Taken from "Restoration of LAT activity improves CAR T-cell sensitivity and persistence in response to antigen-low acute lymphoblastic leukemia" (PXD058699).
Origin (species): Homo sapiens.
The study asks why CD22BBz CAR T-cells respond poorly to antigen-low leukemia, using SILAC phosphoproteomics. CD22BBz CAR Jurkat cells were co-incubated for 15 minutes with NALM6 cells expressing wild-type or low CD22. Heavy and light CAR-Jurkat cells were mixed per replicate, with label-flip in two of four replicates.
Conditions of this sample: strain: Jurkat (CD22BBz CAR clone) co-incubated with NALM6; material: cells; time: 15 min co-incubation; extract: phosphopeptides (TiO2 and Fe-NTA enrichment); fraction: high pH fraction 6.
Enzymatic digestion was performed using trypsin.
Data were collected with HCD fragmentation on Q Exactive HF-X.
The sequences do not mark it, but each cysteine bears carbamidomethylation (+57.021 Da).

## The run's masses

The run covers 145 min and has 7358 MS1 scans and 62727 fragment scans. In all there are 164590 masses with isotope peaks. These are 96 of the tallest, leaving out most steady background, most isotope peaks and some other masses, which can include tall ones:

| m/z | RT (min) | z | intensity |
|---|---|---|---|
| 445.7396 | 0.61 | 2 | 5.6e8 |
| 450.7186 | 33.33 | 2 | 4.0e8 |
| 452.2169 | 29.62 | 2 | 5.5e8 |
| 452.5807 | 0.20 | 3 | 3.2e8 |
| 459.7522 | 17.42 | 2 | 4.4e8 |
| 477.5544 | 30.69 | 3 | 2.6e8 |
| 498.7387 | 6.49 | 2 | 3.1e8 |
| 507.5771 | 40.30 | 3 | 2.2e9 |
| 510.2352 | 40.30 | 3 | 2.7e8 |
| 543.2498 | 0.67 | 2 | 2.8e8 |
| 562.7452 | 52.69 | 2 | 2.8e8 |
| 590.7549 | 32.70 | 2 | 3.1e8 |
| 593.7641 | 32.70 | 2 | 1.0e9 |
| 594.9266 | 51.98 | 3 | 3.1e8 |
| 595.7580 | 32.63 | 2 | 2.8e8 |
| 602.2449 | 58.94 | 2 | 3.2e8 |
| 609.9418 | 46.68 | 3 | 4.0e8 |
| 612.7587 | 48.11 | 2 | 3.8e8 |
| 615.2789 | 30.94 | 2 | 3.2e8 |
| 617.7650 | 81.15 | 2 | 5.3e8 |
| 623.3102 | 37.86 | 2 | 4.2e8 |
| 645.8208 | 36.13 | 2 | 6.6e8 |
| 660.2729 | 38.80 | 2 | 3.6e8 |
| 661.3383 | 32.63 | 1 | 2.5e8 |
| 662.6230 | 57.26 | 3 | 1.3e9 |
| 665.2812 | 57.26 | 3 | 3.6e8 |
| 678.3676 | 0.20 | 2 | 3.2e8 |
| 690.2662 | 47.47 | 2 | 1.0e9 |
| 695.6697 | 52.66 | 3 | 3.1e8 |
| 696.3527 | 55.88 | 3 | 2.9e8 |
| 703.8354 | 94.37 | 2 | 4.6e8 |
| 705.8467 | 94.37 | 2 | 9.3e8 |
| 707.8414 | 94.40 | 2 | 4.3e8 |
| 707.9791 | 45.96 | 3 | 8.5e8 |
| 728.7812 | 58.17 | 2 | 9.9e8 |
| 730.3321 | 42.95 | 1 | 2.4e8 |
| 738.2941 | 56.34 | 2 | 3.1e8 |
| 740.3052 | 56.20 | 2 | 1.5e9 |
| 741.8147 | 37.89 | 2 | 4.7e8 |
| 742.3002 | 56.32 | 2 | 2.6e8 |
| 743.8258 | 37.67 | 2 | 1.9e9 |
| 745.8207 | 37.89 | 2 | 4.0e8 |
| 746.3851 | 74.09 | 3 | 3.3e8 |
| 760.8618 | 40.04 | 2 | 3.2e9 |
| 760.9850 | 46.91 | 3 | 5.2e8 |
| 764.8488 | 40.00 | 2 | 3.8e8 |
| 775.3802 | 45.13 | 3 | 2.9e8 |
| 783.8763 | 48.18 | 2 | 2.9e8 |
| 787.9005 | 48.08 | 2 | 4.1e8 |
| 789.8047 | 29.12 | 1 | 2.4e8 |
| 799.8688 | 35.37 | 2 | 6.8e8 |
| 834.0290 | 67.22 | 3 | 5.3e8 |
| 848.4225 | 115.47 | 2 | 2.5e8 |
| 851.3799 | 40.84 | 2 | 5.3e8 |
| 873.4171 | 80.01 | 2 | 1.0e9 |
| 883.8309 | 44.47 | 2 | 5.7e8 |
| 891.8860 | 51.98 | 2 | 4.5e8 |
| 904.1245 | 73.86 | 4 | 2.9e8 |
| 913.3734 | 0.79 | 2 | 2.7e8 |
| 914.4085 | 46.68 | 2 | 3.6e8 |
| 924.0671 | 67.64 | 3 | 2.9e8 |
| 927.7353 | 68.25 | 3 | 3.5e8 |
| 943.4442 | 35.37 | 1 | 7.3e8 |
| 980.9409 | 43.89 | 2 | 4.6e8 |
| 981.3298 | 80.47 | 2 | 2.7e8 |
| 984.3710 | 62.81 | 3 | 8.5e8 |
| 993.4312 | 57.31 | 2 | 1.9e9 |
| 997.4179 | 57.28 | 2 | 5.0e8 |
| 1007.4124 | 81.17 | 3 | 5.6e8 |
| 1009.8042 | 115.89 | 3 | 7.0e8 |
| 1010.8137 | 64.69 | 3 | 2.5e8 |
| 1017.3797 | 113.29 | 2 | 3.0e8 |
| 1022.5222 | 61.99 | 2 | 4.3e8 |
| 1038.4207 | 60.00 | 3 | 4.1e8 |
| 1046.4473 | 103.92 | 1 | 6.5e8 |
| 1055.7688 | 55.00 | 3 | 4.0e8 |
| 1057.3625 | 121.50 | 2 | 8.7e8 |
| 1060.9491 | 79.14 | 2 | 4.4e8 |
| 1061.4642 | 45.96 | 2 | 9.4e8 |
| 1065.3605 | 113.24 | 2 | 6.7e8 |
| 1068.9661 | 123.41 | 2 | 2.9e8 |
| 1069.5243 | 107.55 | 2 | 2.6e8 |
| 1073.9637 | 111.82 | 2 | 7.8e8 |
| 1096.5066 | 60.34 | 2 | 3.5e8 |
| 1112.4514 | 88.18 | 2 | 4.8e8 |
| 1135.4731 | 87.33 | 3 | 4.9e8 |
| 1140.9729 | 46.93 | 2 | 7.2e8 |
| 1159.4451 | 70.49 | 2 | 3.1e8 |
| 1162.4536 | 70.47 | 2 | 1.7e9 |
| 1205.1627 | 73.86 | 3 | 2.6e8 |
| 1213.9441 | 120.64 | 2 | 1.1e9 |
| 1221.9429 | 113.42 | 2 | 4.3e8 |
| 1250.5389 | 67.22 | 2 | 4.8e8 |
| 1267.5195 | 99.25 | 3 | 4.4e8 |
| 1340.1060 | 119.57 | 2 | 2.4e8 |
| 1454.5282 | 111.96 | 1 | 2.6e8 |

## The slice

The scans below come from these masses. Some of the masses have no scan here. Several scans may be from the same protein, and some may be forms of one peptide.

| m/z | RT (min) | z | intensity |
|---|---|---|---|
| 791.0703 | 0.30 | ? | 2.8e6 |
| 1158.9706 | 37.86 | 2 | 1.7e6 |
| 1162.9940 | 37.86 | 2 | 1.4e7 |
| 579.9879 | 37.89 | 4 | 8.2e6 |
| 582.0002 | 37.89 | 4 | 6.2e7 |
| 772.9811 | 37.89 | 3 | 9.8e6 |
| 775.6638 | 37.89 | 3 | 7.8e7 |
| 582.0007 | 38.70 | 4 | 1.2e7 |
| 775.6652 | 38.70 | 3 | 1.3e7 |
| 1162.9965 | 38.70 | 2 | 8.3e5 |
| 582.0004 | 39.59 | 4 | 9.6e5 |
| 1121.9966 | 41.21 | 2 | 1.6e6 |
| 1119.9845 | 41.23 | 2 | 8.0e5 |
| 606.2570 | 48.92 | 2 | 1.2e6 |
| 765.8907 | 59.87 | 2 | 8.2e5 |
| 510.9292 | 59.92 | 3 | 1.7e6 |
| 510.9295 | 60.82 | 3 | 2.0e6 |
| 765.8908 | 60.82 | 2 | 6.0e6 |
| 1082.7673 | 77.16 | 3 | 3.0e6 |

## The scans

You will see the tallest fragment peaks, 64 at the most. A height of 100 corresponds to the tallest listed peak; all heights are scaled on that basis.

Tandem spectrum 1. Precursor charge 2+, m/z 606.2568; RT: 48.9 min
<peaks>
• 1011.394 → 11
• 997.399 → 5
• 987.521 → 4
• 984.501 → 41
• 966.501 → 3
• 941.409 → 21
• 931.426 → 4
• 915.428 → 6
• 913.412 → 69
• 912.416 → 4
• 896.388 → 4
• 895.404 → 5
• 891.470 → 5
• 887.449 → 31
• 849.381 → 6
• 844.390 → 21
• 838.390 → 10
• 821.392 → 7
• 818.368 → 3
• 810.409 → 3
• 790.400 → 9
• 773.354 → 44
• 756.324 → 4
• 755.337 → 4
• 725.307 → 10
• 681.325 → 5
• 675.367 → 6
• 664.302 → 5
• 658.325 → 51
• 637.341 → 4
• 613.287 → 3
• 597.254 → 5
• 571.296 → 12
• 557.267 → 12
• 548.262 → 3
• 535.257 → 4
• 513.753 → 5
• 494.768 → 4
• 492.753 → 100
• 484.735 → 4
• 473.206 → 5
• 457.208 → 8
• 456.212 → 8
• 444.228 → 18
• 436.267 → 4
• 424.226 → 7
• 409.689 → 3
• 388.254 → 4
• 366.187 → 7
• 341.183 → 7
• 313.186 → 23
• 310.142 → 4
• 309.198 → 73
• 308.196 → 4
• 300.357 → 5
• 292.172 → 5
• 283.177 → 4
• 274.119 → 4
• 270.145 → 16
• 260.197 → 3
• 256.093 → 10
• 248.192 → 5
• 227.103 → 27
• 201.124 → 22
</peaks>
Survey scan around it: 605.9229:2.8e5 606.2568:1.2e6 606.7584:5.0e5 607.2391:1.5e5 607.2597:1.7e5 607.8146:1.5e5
First choice: SIS[Phospho]ADSFDQR[Label:13C(6)] (0.99)
Protein: B-cell CLL/lymphoma 9 protein (BCL9, O00512)
Fragment matches: 309.198 = y2 | 424.226 = y3 | 571.296 = y4 | 658.325 = y5 | 773.354 = y6 | 844.390 = y7 | 1011.394 = y8 | 201.124 = b2 | 292.172 = y2-NH3 | 755.337 = y6-H2O | 756.324 = y6-NH3 | 913.412 = y8-H3PO4 | 457.208 = y8-H3PO4++ | 513.753 = y9-H3PO4++ | 270.145 = b3-H3PO4 | 341.183 = b4-H3PO4 | 456.212 = b5-H3PO4 | 557.267 = p-H3PO4++ | 597.254 = p-H2O++

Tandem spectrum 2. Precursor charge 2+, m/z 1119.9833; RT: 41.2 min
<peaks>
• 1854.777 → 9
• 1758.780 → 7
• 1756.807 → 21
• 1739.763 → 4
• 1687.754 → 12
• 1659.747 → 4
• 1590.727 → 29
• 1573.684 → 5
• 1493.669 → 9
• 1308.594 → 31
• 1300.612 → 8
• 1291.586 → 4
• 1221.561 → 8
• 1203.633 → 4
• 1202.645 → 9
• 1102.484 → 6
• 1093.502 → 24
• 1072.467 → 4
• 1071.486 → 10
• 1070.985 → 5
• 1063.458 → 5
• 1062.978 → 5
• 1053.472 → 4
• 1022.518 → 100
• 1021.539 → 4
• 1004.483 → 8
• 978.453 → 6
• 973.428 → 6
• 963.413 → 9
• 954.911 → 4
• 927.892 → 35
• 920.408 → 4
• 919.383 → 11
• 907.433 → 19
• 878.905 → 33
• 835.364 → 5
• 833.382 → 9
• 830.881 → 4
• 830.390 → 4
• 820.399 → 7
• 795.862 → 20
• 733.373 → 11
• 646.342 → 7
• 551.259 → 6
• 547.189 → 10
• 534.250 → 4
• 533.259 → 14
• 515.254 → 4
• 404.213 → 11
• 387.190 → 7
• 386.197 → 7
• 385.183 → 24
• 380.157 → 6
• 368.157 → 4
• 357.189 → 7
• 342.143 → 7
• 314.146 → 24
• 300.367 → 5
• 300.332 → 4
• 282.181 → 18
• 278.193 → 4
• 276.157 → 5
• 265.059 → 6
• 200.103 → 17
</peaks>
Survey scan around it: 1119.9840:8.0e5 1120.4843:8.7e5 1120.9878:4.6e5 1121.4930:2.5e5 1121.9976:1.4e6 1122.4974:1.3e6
First choice: AQNAPS[Phospho]PGQSQADSSSLEQEK (0.99)
Protein: Myotubularin-related protein 5 (SBF1, O95248)
Fragment matches: 276.157 = y2 | 404.213 = y3 | 533.259 = y4 | 646.342 = y5 | 733.373 = y6 | 820.399 = y7 | 907.433 = y8 | 1093.502 = y10 | 1221.561 = y11 | 1308.594 = y12 | 1493.669 = y14 | 1590.727 = y15 | 795.862 = y15++ | 1854.777 = y17 | 927.892 = y17++ | 963.413 = y18++ | 200.103 = b2 | 314.146 = b3 | 385.183 = b4 | 387.190 = y3-NH3 | 1659.747 = y16-H3PO4 | 1756.807 = y17-H3PO4 | 878.905 = y17-H3PO4++ | 919.383 = y17-NH3++ | 368.157 = b4-NH3 | 551.259 = b6-H3PO4 | 357.189 = a4 | 1070.985 = p-H3PO4++ | 265.059 = internal PS[Phospho] | 547.189 = internal PS[Phospho]PGQ | 1071.486 = p-H3PO4++ isotope

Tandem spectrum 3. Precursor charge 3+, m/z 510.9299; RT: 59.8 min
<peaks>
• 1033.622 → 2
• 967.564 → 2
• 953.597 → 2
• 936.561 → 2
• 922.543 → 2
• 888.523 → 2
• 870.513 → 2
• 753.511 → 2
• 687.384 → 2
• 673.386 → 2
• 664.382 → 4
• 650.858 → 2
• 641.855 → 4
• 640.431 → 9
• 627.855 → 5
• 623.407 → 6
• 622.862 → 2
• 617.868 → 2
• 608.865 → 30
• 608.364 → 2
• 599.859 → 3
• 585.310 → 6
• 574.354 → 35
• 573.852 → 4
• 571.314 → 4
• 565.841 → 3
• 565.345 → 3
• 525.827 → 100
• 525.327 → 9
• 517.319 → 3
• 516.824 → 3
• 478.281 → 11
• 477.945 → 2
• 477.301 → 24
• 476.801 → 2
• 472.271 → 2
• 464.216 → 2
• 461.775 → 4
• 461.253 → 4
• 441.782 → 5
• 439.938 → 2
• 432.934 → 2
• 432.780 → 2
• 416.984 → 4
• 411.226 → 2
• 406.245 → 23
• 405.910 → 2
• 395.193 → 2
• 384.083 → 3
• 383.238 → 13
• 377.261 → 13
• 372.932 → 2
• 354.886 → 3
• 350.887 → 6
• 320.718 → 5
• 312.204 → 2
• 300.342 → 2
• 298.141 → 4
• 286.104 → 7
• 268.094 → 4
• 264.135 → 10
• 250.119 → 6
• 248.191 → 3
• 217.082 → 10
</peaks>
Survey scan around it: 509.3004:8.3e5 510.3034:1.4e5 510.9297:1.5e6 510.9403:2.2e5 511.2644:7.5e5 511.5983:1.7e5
First choice: SES[Phospho]PPAELPSLR[Label:13C(6)]R[Label:13C(6)] (0.99)
Protein: E3 ubiquitin-protein ligase TRIP12 (TRIP12, Q14669)
Fragment matches: 640.431 = y5 | 320.718 = y5++ | 753.511 = y6 | 377.261 = y6++ | 441.782 = y7++ | 953.597 = y8 | 477.301 = y8++ | 525.827 = y9++ | 574.354 = y10++ | 383.238 = y10+++ | 217.082 = b2 | 384.083 = b3 | 623.407 = y5-NH3 | 312.204 = y5-NH3++ | 432.780 = y7-H2O++ | 936.561 = y8-NH3 | 1033.622 = y9-NH3 | 516.824 = y9-H2O++ | 517.319 = y9-NH3++ | 565.345 = y10-H2O++ | 565.841 = y10-NH3++ | 608.865 = y11-H3PO4++ | 673.386 = y12-H3PO4++ | 286.104 = b3-H3PO4 | 298.141 = internal PAE | 395.193 = internal PPAE | 411.226 = internal PAEL

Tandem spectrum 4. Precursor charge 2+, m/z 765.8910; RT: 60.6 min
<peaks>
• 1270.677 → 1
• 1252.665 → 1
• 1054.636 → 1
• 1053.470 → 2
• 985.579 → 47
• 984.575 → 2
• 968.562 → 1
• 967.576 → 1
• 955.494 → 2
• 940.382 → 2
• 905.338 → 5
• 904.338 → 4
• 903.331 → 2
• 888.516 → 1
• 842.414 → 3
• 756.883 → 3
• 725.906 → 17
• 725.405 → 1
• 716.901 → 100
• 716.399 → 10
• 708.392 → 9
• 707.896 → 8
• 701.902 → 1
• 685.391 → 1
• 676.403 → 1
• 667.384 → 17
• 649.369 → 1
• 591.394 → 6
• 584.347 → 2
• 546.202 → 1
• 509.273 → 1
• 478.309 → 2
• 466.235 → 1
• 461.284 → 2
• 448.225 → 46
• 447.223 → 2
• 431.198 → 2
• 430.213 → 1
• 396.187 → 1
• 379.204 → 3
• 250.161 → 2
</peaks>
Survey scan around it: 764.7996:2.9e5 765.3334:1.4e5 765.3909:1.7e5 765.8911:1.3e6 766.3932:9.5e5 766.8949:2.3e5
First choice: R[Label:13C(6)]SES[Phospho]PPAELPSLR[Label:13C(6)] (0.99)
Protein: E3 ubiquitin-protein ligase TRIP12 (TRIP12, Q14669)
Fragment matches: 478.309 = y4 | 591.394 = y5 | 985.579 = y9 | 250.161 = b2 | 379.204 = b3 | 546.202 = b4 | 940.382 = b8 | 1053.470 = b9 | 461.284 = y4-NH3 | 967.576 = y9-H2O | 1270.677 = y12-H3PO4 | 448.225 = b4-H3PO4 | 842.414 = b8-H3PO4 | 955.494 = b9-H3PO4 | 1252.665 = b12-H3PO4 | 716.901 = p-H3PO4++ | 756.883 = p-H2O++

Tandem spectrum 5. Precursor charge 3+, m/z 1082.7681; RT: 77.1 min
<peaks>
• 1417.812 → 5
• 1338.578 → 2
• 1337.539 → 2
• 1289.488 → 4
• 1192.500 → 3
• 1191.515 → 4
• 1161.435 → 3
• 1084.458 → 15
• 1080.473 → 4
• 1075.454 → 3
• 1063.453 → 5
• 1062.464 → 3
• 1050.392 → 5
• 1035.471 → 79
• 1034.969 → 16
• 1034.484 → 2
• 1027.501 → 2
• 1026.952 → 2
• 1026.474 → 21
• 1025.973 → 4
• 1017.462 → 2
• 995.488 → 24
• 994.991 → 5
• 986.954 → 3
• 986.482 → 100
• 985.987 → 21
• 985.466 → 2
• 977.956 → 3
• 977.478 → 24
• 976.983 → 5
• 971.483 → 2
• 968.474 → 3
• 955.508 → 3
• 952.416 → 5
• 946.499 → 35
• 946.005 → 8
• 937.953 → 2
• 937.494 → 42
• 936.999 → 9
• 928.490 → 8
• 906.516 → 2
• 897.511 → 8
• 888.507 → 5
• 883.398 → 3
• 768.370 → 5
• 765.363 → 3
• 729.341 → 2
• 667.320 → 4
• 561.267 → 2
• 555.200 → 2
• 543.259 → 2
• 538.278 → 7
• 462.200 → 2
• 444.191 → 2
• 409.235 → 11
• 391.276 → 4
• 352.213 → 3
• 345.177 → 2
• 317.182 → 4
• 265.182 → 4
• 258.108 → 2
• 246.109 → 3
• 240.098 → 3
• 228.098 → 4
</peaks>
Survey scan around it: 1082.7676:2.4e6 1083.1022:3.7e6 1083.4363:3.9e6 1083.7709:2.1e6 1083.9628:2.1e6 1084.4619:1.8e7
First choice: STGVSFWTQDSDENEQEQQS[Phospho]DTEEGSNK[Label:2H(4)] (0.90)
Protein: Protein phosphatase 1 regulatory subunit 12A (PPP1R12A, O14974)
Fragment matches: 265.182 = y2 | 352.213 = y3 | 409.235 = y4 | 538.278 = y5 | 667.320 = y6 | 768.370 = y7 | 883.398 = y8 | 1050.392 = y9 | 246.109 = b3 | 345.177 = b4 | 765.363 = b7 | 952.416 = y9-H3PO4 | 1080.473 = y10-H3PO4 | 1161.435 = y10-NH3 | 1289.488 = y11-NH3 | 228.098 = b3-H2O | 561.267 = b6-H2O | 317.182 = a4

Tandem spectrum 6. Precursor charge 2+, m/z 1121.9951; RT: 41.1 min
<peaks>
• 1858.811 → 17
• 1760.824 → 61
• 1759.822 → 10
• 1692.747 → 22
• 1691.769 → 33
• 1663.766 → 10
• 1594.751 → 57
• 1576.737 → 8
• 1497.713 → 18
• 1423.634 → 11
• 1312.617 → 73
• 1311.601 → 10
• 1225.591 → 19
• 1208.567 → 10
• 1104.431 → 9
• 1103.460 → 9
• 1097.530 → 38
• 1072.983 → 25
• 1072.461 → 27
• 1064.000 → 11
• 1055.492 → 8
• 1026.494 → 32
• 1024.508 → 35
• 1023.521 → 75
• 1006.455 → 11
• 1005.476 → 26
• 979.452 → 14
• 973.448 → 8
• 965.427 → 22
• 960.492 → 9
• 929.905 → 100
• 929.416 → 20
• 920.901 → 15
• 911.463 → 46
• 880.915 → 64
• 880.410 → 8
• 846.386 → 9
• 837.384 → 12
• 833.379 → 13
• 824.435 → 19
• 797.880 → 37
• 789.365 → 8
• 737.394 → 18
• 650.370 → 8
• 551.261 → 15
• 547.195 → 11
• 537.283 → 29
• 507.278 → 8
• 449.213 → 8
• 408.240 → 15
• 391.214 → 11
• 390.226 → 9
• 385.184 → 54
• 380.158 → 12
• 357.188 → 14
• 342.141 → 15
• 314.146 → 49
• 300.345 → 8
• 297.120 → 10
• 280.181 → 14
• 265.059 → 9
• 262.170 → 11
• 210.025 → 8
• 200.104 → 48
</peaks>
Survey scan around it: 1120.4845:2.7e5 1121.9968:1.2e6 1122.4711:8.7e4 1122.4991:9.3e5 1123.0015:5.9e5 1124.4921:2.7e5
Relative to scan 2, this peptide measures about 4.02 Da heavier. The peaks in common include scan 2's b2, b3 and b4. Shifted by that mass: scan 2's y2 to 280.181, y3 to 408.240, y4 to 537.283, y5 to 650.370, y6 to 737.394.
First choice: AQNAPS[Phospho]PGQSQADSSSLEQEK[Label:2H(4)] (0.99)
Protein: Myotubularin-related protein 5 (SBF1, O95248)
Fragment matches: 280.181 = y2 | 408.240 = y3 | 537.283 = y4 | 650.370 = y5 | 737.394 = y6 | 824.435 = y7 | 911.463 = y8 | 1026.494 = y9 | 1097.530 = y10 | 1225.591 = y11 | 1312.617 = y12 | 1497.713 = y14 | 1594.751 = y15 | 797.880 = y15++ | 1858.811 = y17 | 929.905 = y17++ | 965.427 = y18++ | 200.104 = b2 | 314.146 = b3 | 385.184 = b4 | 262.170 = y2-H2O | 390.226 = y3-H2O | 391.214 = y3-NH3 | 1208.567 = y11-NH3 | 1576.737 = y15-H2O | 789.365 = y15-NH3++ | 1663.766 = y16-H3PO4 | 1760.824 = y17-H3PO4 | 880.915 = y17-H3PO4++ | 920.901 = y17-H2O++ | 973.448 = y19-H3PO4++ | 297.120 = b3-NH3 | 551.261 = b6-H3PO4 | 357.188 = a4 | 265.059 = internal PS[Phospho] | 547.195 = internal PS[Phospho]PGQ

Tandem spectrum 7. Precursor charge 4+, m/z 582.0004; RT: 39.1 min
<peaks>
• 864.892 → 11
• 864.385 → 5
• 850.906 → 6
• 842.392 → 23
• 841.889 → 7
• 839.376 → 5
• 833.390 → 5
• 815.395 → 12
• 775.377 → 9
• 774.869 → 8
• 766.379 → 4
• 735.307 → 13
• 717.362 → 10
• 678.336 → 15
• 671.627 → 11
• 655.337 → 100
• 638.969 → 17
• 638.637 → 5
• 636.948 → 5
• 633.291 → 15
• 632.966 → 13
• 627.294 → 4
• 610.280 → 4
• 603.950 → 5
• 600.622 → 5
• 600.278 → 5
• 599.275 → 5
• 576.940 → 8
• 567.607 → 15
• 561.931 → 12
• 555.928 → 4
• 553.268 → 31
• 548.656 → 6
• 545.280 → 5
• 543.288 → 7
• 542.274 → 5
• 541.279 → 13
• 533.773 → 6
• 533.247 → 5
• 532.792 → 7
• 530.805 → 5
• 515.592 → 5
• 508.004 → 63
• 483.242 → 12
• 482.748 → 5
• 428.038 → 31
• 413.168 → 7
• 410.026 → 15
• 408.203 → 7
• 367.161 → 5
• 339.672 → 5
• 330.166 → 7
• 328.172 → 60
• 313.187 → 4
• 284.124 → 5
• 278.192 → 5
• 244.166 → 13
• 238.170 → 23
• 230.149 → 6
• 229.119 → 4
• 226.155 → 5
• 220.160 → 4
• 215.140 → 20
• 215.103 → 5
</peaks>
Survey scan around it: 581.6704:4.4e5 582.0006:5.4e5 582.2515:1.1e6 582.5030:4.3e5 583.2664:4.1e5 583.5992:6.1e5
First choice: TLDVS[Phospho]T[Phospho]DEEDK[Label:2H(4)]IHHSSESK[Label:2H(4)] (0.98)
Protein: Intron Large complex component GCFC2 (GCFC2, P16383)
Fragment matches: 238.170 = y2 | 541.279 = y5 | 678.336 = y6 | 339.672 = y6++ | 815.395 = y7 | 408.203 = y7++ | 530.805 = y9++ | 717.362 = y12++ | 774.869 = y13++ | 215.140 = b2 | 330.166 = b3 | 220.160 = y2-H2O | 775.377 = y13++ isotope

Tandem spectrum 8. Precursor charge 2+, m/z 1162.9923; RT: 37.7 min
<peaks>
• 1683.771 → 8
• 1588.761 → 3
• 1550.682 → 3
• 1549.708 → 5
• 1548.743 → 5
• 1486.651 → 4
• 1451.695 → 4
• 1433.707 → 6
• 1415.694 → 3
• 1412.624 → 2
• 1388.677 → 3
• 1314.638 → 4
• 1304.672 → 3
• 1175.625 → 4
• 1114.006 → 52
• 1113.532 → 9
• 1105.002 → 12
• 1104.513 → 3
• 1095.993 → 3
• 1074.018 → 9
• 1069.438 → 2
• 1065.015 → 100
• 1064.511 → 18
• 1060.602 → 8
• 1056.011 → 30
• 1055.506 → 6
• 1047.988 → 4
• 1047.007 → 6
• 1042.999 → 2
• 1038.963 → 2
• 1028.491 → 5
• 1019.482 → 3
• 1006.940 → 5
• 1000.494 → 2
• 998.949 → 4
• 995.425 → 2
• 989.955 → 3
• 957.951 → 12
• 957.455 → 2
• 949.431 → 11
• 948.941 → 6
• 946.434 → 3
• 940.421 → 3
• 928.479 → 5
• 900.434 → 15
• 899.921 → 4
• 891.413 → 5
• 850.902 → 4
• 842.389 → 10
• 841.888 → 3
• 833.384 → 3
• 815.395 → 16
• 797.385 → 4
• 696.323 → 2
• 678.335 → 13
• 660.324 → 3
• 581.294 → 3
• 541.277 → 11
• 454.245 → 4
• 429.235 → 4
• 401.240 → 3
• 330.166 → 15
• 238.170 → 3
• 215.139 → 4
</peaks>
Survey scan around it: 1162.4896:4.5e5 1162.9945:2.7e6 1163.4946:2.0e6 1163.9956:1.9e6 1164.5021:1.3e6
The same neutral mass as scan 7, in a different charge state. The peaks in common include scan 7's b2, b3, y2, y5, y6 and y7.
First choice: TLDVS[Phospho]T[Phospho]DEEDK[Label:2H(4)]IHHSSESK[Label:2H(4)] (0.99)
Protein: Intron Large complex component GCFC2 (GCFC2, P16383)
Fragment matches: 238.170 = y2 | 454.245 = y4 | 541.277 = y5 | 678.335 = y6 | 815.395 = y7 | 928.479 = y8 | 1060.602 = y9 | 1175.625 = y10 | 1304.672 = y11 | 1433.707 = y12 | 1548.743 = y13 | 215.139 = b2 | 330.166 = b3 | 429.235 = b4 | 660.324 = y6-H2O | 797.385 = y7-H2O | 1415.694 = y12-H2O | 949.431 = y16-H3PO4++ | 1006.940 = y17-H3PO4++ | 1412.624 = b12-H3PO4 | 995.425 = b17-H3PO4++ | 401.240 = a4 | 1114.006 = p-H3PO4++

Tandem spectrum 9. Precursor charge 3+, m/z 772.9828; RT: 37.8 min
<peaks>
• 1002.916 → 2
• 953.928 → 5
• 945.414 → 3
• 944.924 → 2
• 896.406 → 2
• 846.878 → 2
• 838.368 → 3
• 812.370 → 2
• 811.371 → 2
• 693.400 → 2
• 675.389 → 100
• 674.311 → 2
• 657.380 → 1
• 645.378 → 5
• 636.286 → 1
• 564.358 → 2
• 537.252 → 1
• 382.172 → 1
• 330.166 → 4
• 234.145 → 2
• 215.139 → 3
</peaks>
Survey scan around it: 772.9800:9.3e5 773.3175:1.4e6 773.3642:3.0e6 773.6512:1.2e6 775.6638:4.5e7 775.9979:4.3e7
First choice: TLDVS[Phospho]T[Phospho]DEEDKIHHSSESK (0.90)
Protein: Intron Large complex component GCFC2 (GCFC2, P16383)
Fragment matches: 234.145 = y2 | 537.252 = y5 | 674.311 = y6 | 811.371 = y7 | 215.139 = b2 | 330.166 = b3 | 812.370 = y14-H3PO4++ | 1002.916 = y17-H3PO4++

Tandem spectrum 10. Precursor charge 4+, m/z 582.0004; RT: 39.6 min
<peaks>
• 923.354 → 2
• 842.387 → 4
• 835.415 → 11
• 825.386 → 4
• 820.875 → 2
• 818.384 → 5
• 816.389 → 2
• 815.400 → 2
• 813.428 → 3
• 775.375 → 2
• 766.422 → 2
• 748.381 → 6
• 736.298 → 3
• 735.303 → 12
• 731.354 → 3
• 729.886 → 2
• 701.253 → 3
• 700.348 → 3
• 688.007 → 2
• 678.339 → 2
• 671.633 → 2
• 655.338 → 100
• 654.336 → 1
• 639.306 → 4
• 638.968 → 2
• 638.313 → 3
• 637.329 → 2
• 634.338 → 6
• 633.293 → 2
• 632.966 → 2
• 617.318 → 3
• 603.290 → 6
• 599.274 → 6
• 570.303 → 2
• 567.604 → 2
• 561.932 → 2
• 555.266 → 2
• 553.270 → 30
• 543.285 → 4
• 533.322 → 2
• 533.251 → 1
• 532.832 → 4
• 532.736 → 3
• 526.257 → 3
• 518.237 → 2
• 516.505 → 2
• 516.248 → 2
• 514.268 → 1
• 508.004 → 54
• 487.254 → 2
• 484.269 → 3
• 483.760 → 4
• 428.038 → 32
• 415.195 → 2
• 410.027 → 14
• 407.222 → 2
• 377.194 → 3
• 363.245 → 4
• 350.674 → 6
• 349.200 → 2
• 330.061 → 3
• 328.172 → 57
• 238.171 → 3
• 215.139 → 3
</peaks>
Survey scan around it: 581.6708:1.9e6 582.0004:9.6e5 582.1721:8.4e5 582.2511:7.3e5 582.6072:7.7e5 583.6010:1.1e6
First choice: TLDVS[Phospho]T[Phospho]DEEDK[Label:2H(4)]IHHSSESK[Label:2H(4)] (0.40)
Protein: Intron Large complex component GCFC2 (GCFC2, P16383), if the peptide is right
Fragment matches: 238.171 = y2 | 678.339 = y6 | 815.400 = y7 | 215.139 = b2 | 349.200 = y3-H2O | 816.389 = y14-H3PO4++ | 923.354 = b8-H3PO4

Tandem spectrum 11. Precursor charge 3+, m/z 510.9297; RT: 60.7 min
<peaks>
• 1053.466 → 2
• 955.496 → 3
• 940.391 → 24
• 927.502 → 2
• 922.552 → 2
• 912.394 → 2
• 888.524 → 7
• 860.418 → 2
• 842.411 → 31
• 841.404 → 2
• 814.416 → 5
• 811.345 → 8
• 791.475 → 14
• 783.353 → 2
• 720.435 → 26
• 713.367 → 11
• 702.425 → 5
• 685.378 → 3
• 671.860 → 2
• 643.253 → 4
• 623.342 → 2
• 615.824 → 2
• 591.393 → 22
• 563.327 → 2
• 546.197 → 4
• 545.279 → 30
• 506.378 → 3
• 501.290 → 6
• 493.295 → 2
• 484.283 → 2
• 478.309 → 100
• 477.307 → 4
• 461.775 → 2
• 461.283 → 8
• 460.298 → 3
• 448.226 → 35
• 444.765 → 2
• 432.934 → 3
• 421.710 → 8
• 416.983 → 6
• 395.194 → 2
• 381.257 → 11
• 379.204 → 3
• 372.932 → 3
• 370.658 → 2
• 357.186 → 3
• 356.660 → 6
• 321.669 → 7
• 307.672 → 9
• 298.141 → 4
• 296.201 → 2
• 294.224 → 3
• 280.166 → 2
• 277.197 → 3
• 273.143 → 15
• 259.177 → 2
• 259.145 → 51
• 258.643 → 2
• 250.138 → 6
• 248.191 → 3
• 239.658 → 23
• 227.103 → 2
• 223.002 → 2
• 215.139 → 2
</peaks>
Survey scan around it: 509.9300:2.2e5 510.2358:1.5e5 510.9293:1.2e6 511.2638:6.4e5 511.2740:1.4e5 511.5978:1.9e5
Same neutral mass as scan 4, at another charge and at about the same time. Recurring here: scan 4's b3, b4, b8, b9, y4 and y5.
First choice: R[Label:13C(6)]SES[Phospho]PPAELPSLR[Label:13C(6)] (0.95)
Protein: E3 ubiquitin-protein ligase TRIP12 (TRIP12, Q14669)
Fragment matches: 294.224 = y2 | 381.257 = y3 | 478.309 = y4 | 239.658 = y4++ | 591.393 = y5 | 296.201 = y5++ | 720.435 = y6 | 791.475 = y7 | 888.524 = y8 | 444.765 = y8++ | 493.295 = y9++ | 379.204 = b3 | 546.197 = b4 | 643.253 = b5 | 370.658 = b6++ | 811.345 = b7 | 940.391 = b8 | 1053.466 = b9 | 277.197 = y2-NH3 | 460.298 = y4-H2O | 461.283 = y4-NH3 | 702.425 = y6-H2O | 484.283 = y9-H2O++ | 448.226 = b4-H3PO4 | 545.279 = b5-H3PO4 | 273.143 = b5-H3PO4++ | 321.669 = b6-H3PO4++ | 713.367 = b7-H3PO4 | 357.186 = b7-H3PO4++ | 842.411 = b8-H3PO4 | 421.710 = b8-H3PO4++ | 955.496 = b9-H3PO4 | 783.353 = a7 | 912.394 = a8 | 298.141 = internal PAE | 395.194 = internal PPAE

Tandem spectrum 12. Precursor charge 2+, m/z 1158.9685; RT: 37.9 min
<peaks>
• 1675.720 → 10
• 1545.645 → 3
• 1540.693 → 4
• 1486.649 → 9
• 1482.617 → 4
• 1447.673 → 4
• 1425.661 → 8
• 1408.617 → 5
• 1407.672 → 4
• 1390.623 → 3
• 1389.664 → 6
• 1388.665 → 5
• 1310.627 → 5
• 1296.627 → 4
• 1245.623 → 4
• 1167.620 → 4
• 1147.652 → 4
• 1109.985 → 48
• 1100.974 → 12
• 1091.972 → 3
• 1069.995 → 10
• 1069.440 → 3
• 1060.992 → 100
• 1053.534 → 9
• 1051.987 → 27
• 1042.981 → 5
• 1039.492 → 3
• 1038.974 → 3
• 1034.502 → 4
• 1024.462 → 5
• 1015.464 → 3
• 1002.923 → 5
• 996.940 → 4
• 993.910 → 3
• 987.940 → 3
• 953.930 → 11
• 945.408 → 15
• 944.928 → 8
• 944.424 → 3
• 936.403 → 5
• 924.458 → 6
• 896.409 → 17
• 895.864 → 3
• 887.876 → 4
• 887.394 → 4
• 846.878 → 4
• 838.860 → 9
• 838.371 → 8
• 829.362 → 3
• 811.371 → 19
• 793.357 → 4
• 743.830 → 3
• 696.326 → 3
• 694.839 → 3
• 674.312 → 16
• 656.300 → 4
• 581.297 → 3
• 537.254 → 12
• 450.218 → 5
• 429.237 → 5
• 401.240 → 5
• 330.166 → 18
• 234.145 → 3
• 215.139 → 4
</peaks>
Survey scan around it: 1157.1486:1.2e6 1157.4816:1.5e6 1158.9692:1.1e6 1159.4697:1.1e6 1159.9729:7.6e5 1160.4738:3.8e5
The same neutral mass as scan 9, at another charge and at about the same time. Recurring here: scan 9's b2, b3, y2, y5, y6 and y7.
First choice: TLDVS[Phospho]T[Phospho]DEEDKIHHSSESK (0.99)
Protein: Intron Large complex component GCFC2 (GCFC2, P16383)
Fragment matches: 234.145 = y2 | 450.218 = y4 | 537.254 = y5 | 674.312 = y6 | 811.371 = y7 | 924.458 = y8 | 1296.627 = y11 | 1425.661 = y12 | 1540.693 = y13 | 215.139 = b2 | 330.166 = b3 | 429.237 = b4 | 656.300 = y6-H2O | 793.357 = y7-H2O | 895.864 = y15-H3PO4++ | 945.408 = y16-H3PO4++ | 1002.923 = y17-H3PO4++ | 1545.645 = b13-H3PO4 | 401.240 = a4 | 1109.985 = p-H3PO4++

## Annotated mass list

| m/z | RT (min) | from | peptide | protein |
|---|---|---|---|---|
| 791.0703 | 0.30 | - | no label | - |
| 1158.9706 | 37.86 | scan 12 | TLDVS[Phospho]T[Phospho]DEEDKIHHSSESK | GCFC2 |
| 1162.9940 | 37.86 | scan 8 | TLDVS[Phospho]T[Phospho]DEEDK[Label:2H(4)]IHHSSESK[Label:2H(4)] | GCFC2 |
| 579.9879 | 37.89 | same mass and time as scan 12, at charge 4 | TLDVS[Phospho]T[Phospho]DEEDKIHHSSESK | GCFC2 |
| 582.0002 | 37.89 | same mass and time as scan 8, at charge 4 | TLDVS[Phospho]T[Phospho]DEEDK[Label:2H(4)]IHHSSESK[Label:2H(4)] | GCFC2 |
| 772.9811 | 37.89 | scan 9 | TLDVS[Phospho]T[Phospho]DEEDKIHHSSESK | GCFC2 |
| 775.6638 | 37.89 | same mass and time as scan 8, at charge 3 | TLDVS[Phospho]T[Phospho]DEEDK[Label:2H(4)]IHHSSESK[Label:2H(4)] | GCFC2 |
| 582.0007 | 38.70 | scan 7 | TLDVS[Phospho]T[Phospho]DEEDK[Label:2H(4)]IHHSSESK[Label:2H(4)] | GCFC2 |
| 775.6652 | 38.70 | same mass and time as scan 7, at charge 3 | TLDVS[Phospho]T[Phospho]DEEDK[Label:2H(4)]IHHSSESK[Label:2H(4)] | GCFC2 |
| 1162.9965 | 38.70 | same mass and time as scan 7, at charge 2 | TLDVS[Phospho]T[Phospho]DEEDK[Label:2H(4)]IHHSSESK[Label:2H(4)] | GCFC2 |
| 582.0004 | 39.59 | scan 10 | TLDVS[Phospho]T[Phospho]DEEDK[Label:2H(4)]IHHSSESK[Label:2H(4)] (only a guess) | GCFC2, if the peptide is right |
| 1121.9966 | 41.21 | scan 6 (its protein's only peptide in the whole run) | AQNAPS[Phospho]PGQSQADSSSLEQEK[Label:2H(4)] | SBF1 (rests on one peptide) |
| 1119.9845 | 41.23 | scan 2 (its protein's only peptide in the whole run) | AQNAPS[Phospho]PGQSQADSSSLEQEK | SBF1 (rests on one peptide) |
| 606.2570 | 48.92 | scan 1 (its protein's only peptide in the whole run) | SIS[Phospho]ADSFDQR[Label:13C(6)] | BCL9 (rests on one peptide) |
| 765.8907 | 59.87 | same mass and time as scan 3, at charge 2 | SES[Phospho]PPAELPSLR[Label:13C(6)]R[Label:13C(6)] | TRIP12 |
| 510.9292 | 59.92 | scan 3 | SES[Phospho]PPAELPSLR[Label:13C(6)]R[Label:13C(6)] | TRIP12 |
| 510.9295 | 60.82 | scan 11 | R[Label:13C(6)]SES[Phospho]PPAELPSLR[Label:13C(6)] | TRIP12 |
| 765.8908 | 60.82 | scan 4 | R[Label:13C(6)]SES[Phospho]PPAELPSLR[Label:13C(6)] | TRIP12 |
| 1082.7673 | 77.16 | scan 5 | STGVSFWTQDSDENEQEQQS[Phospho]DTEEGSNK[Label:2H(4)] | PPP1R12A |

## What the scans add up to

- Scans 3, 4 and 11: 2 peptides of E3 ubiquitin-protein ligase TRIP12 (TRIP12, Q14669). These scans cover residues 309-322 of its 1992 residues.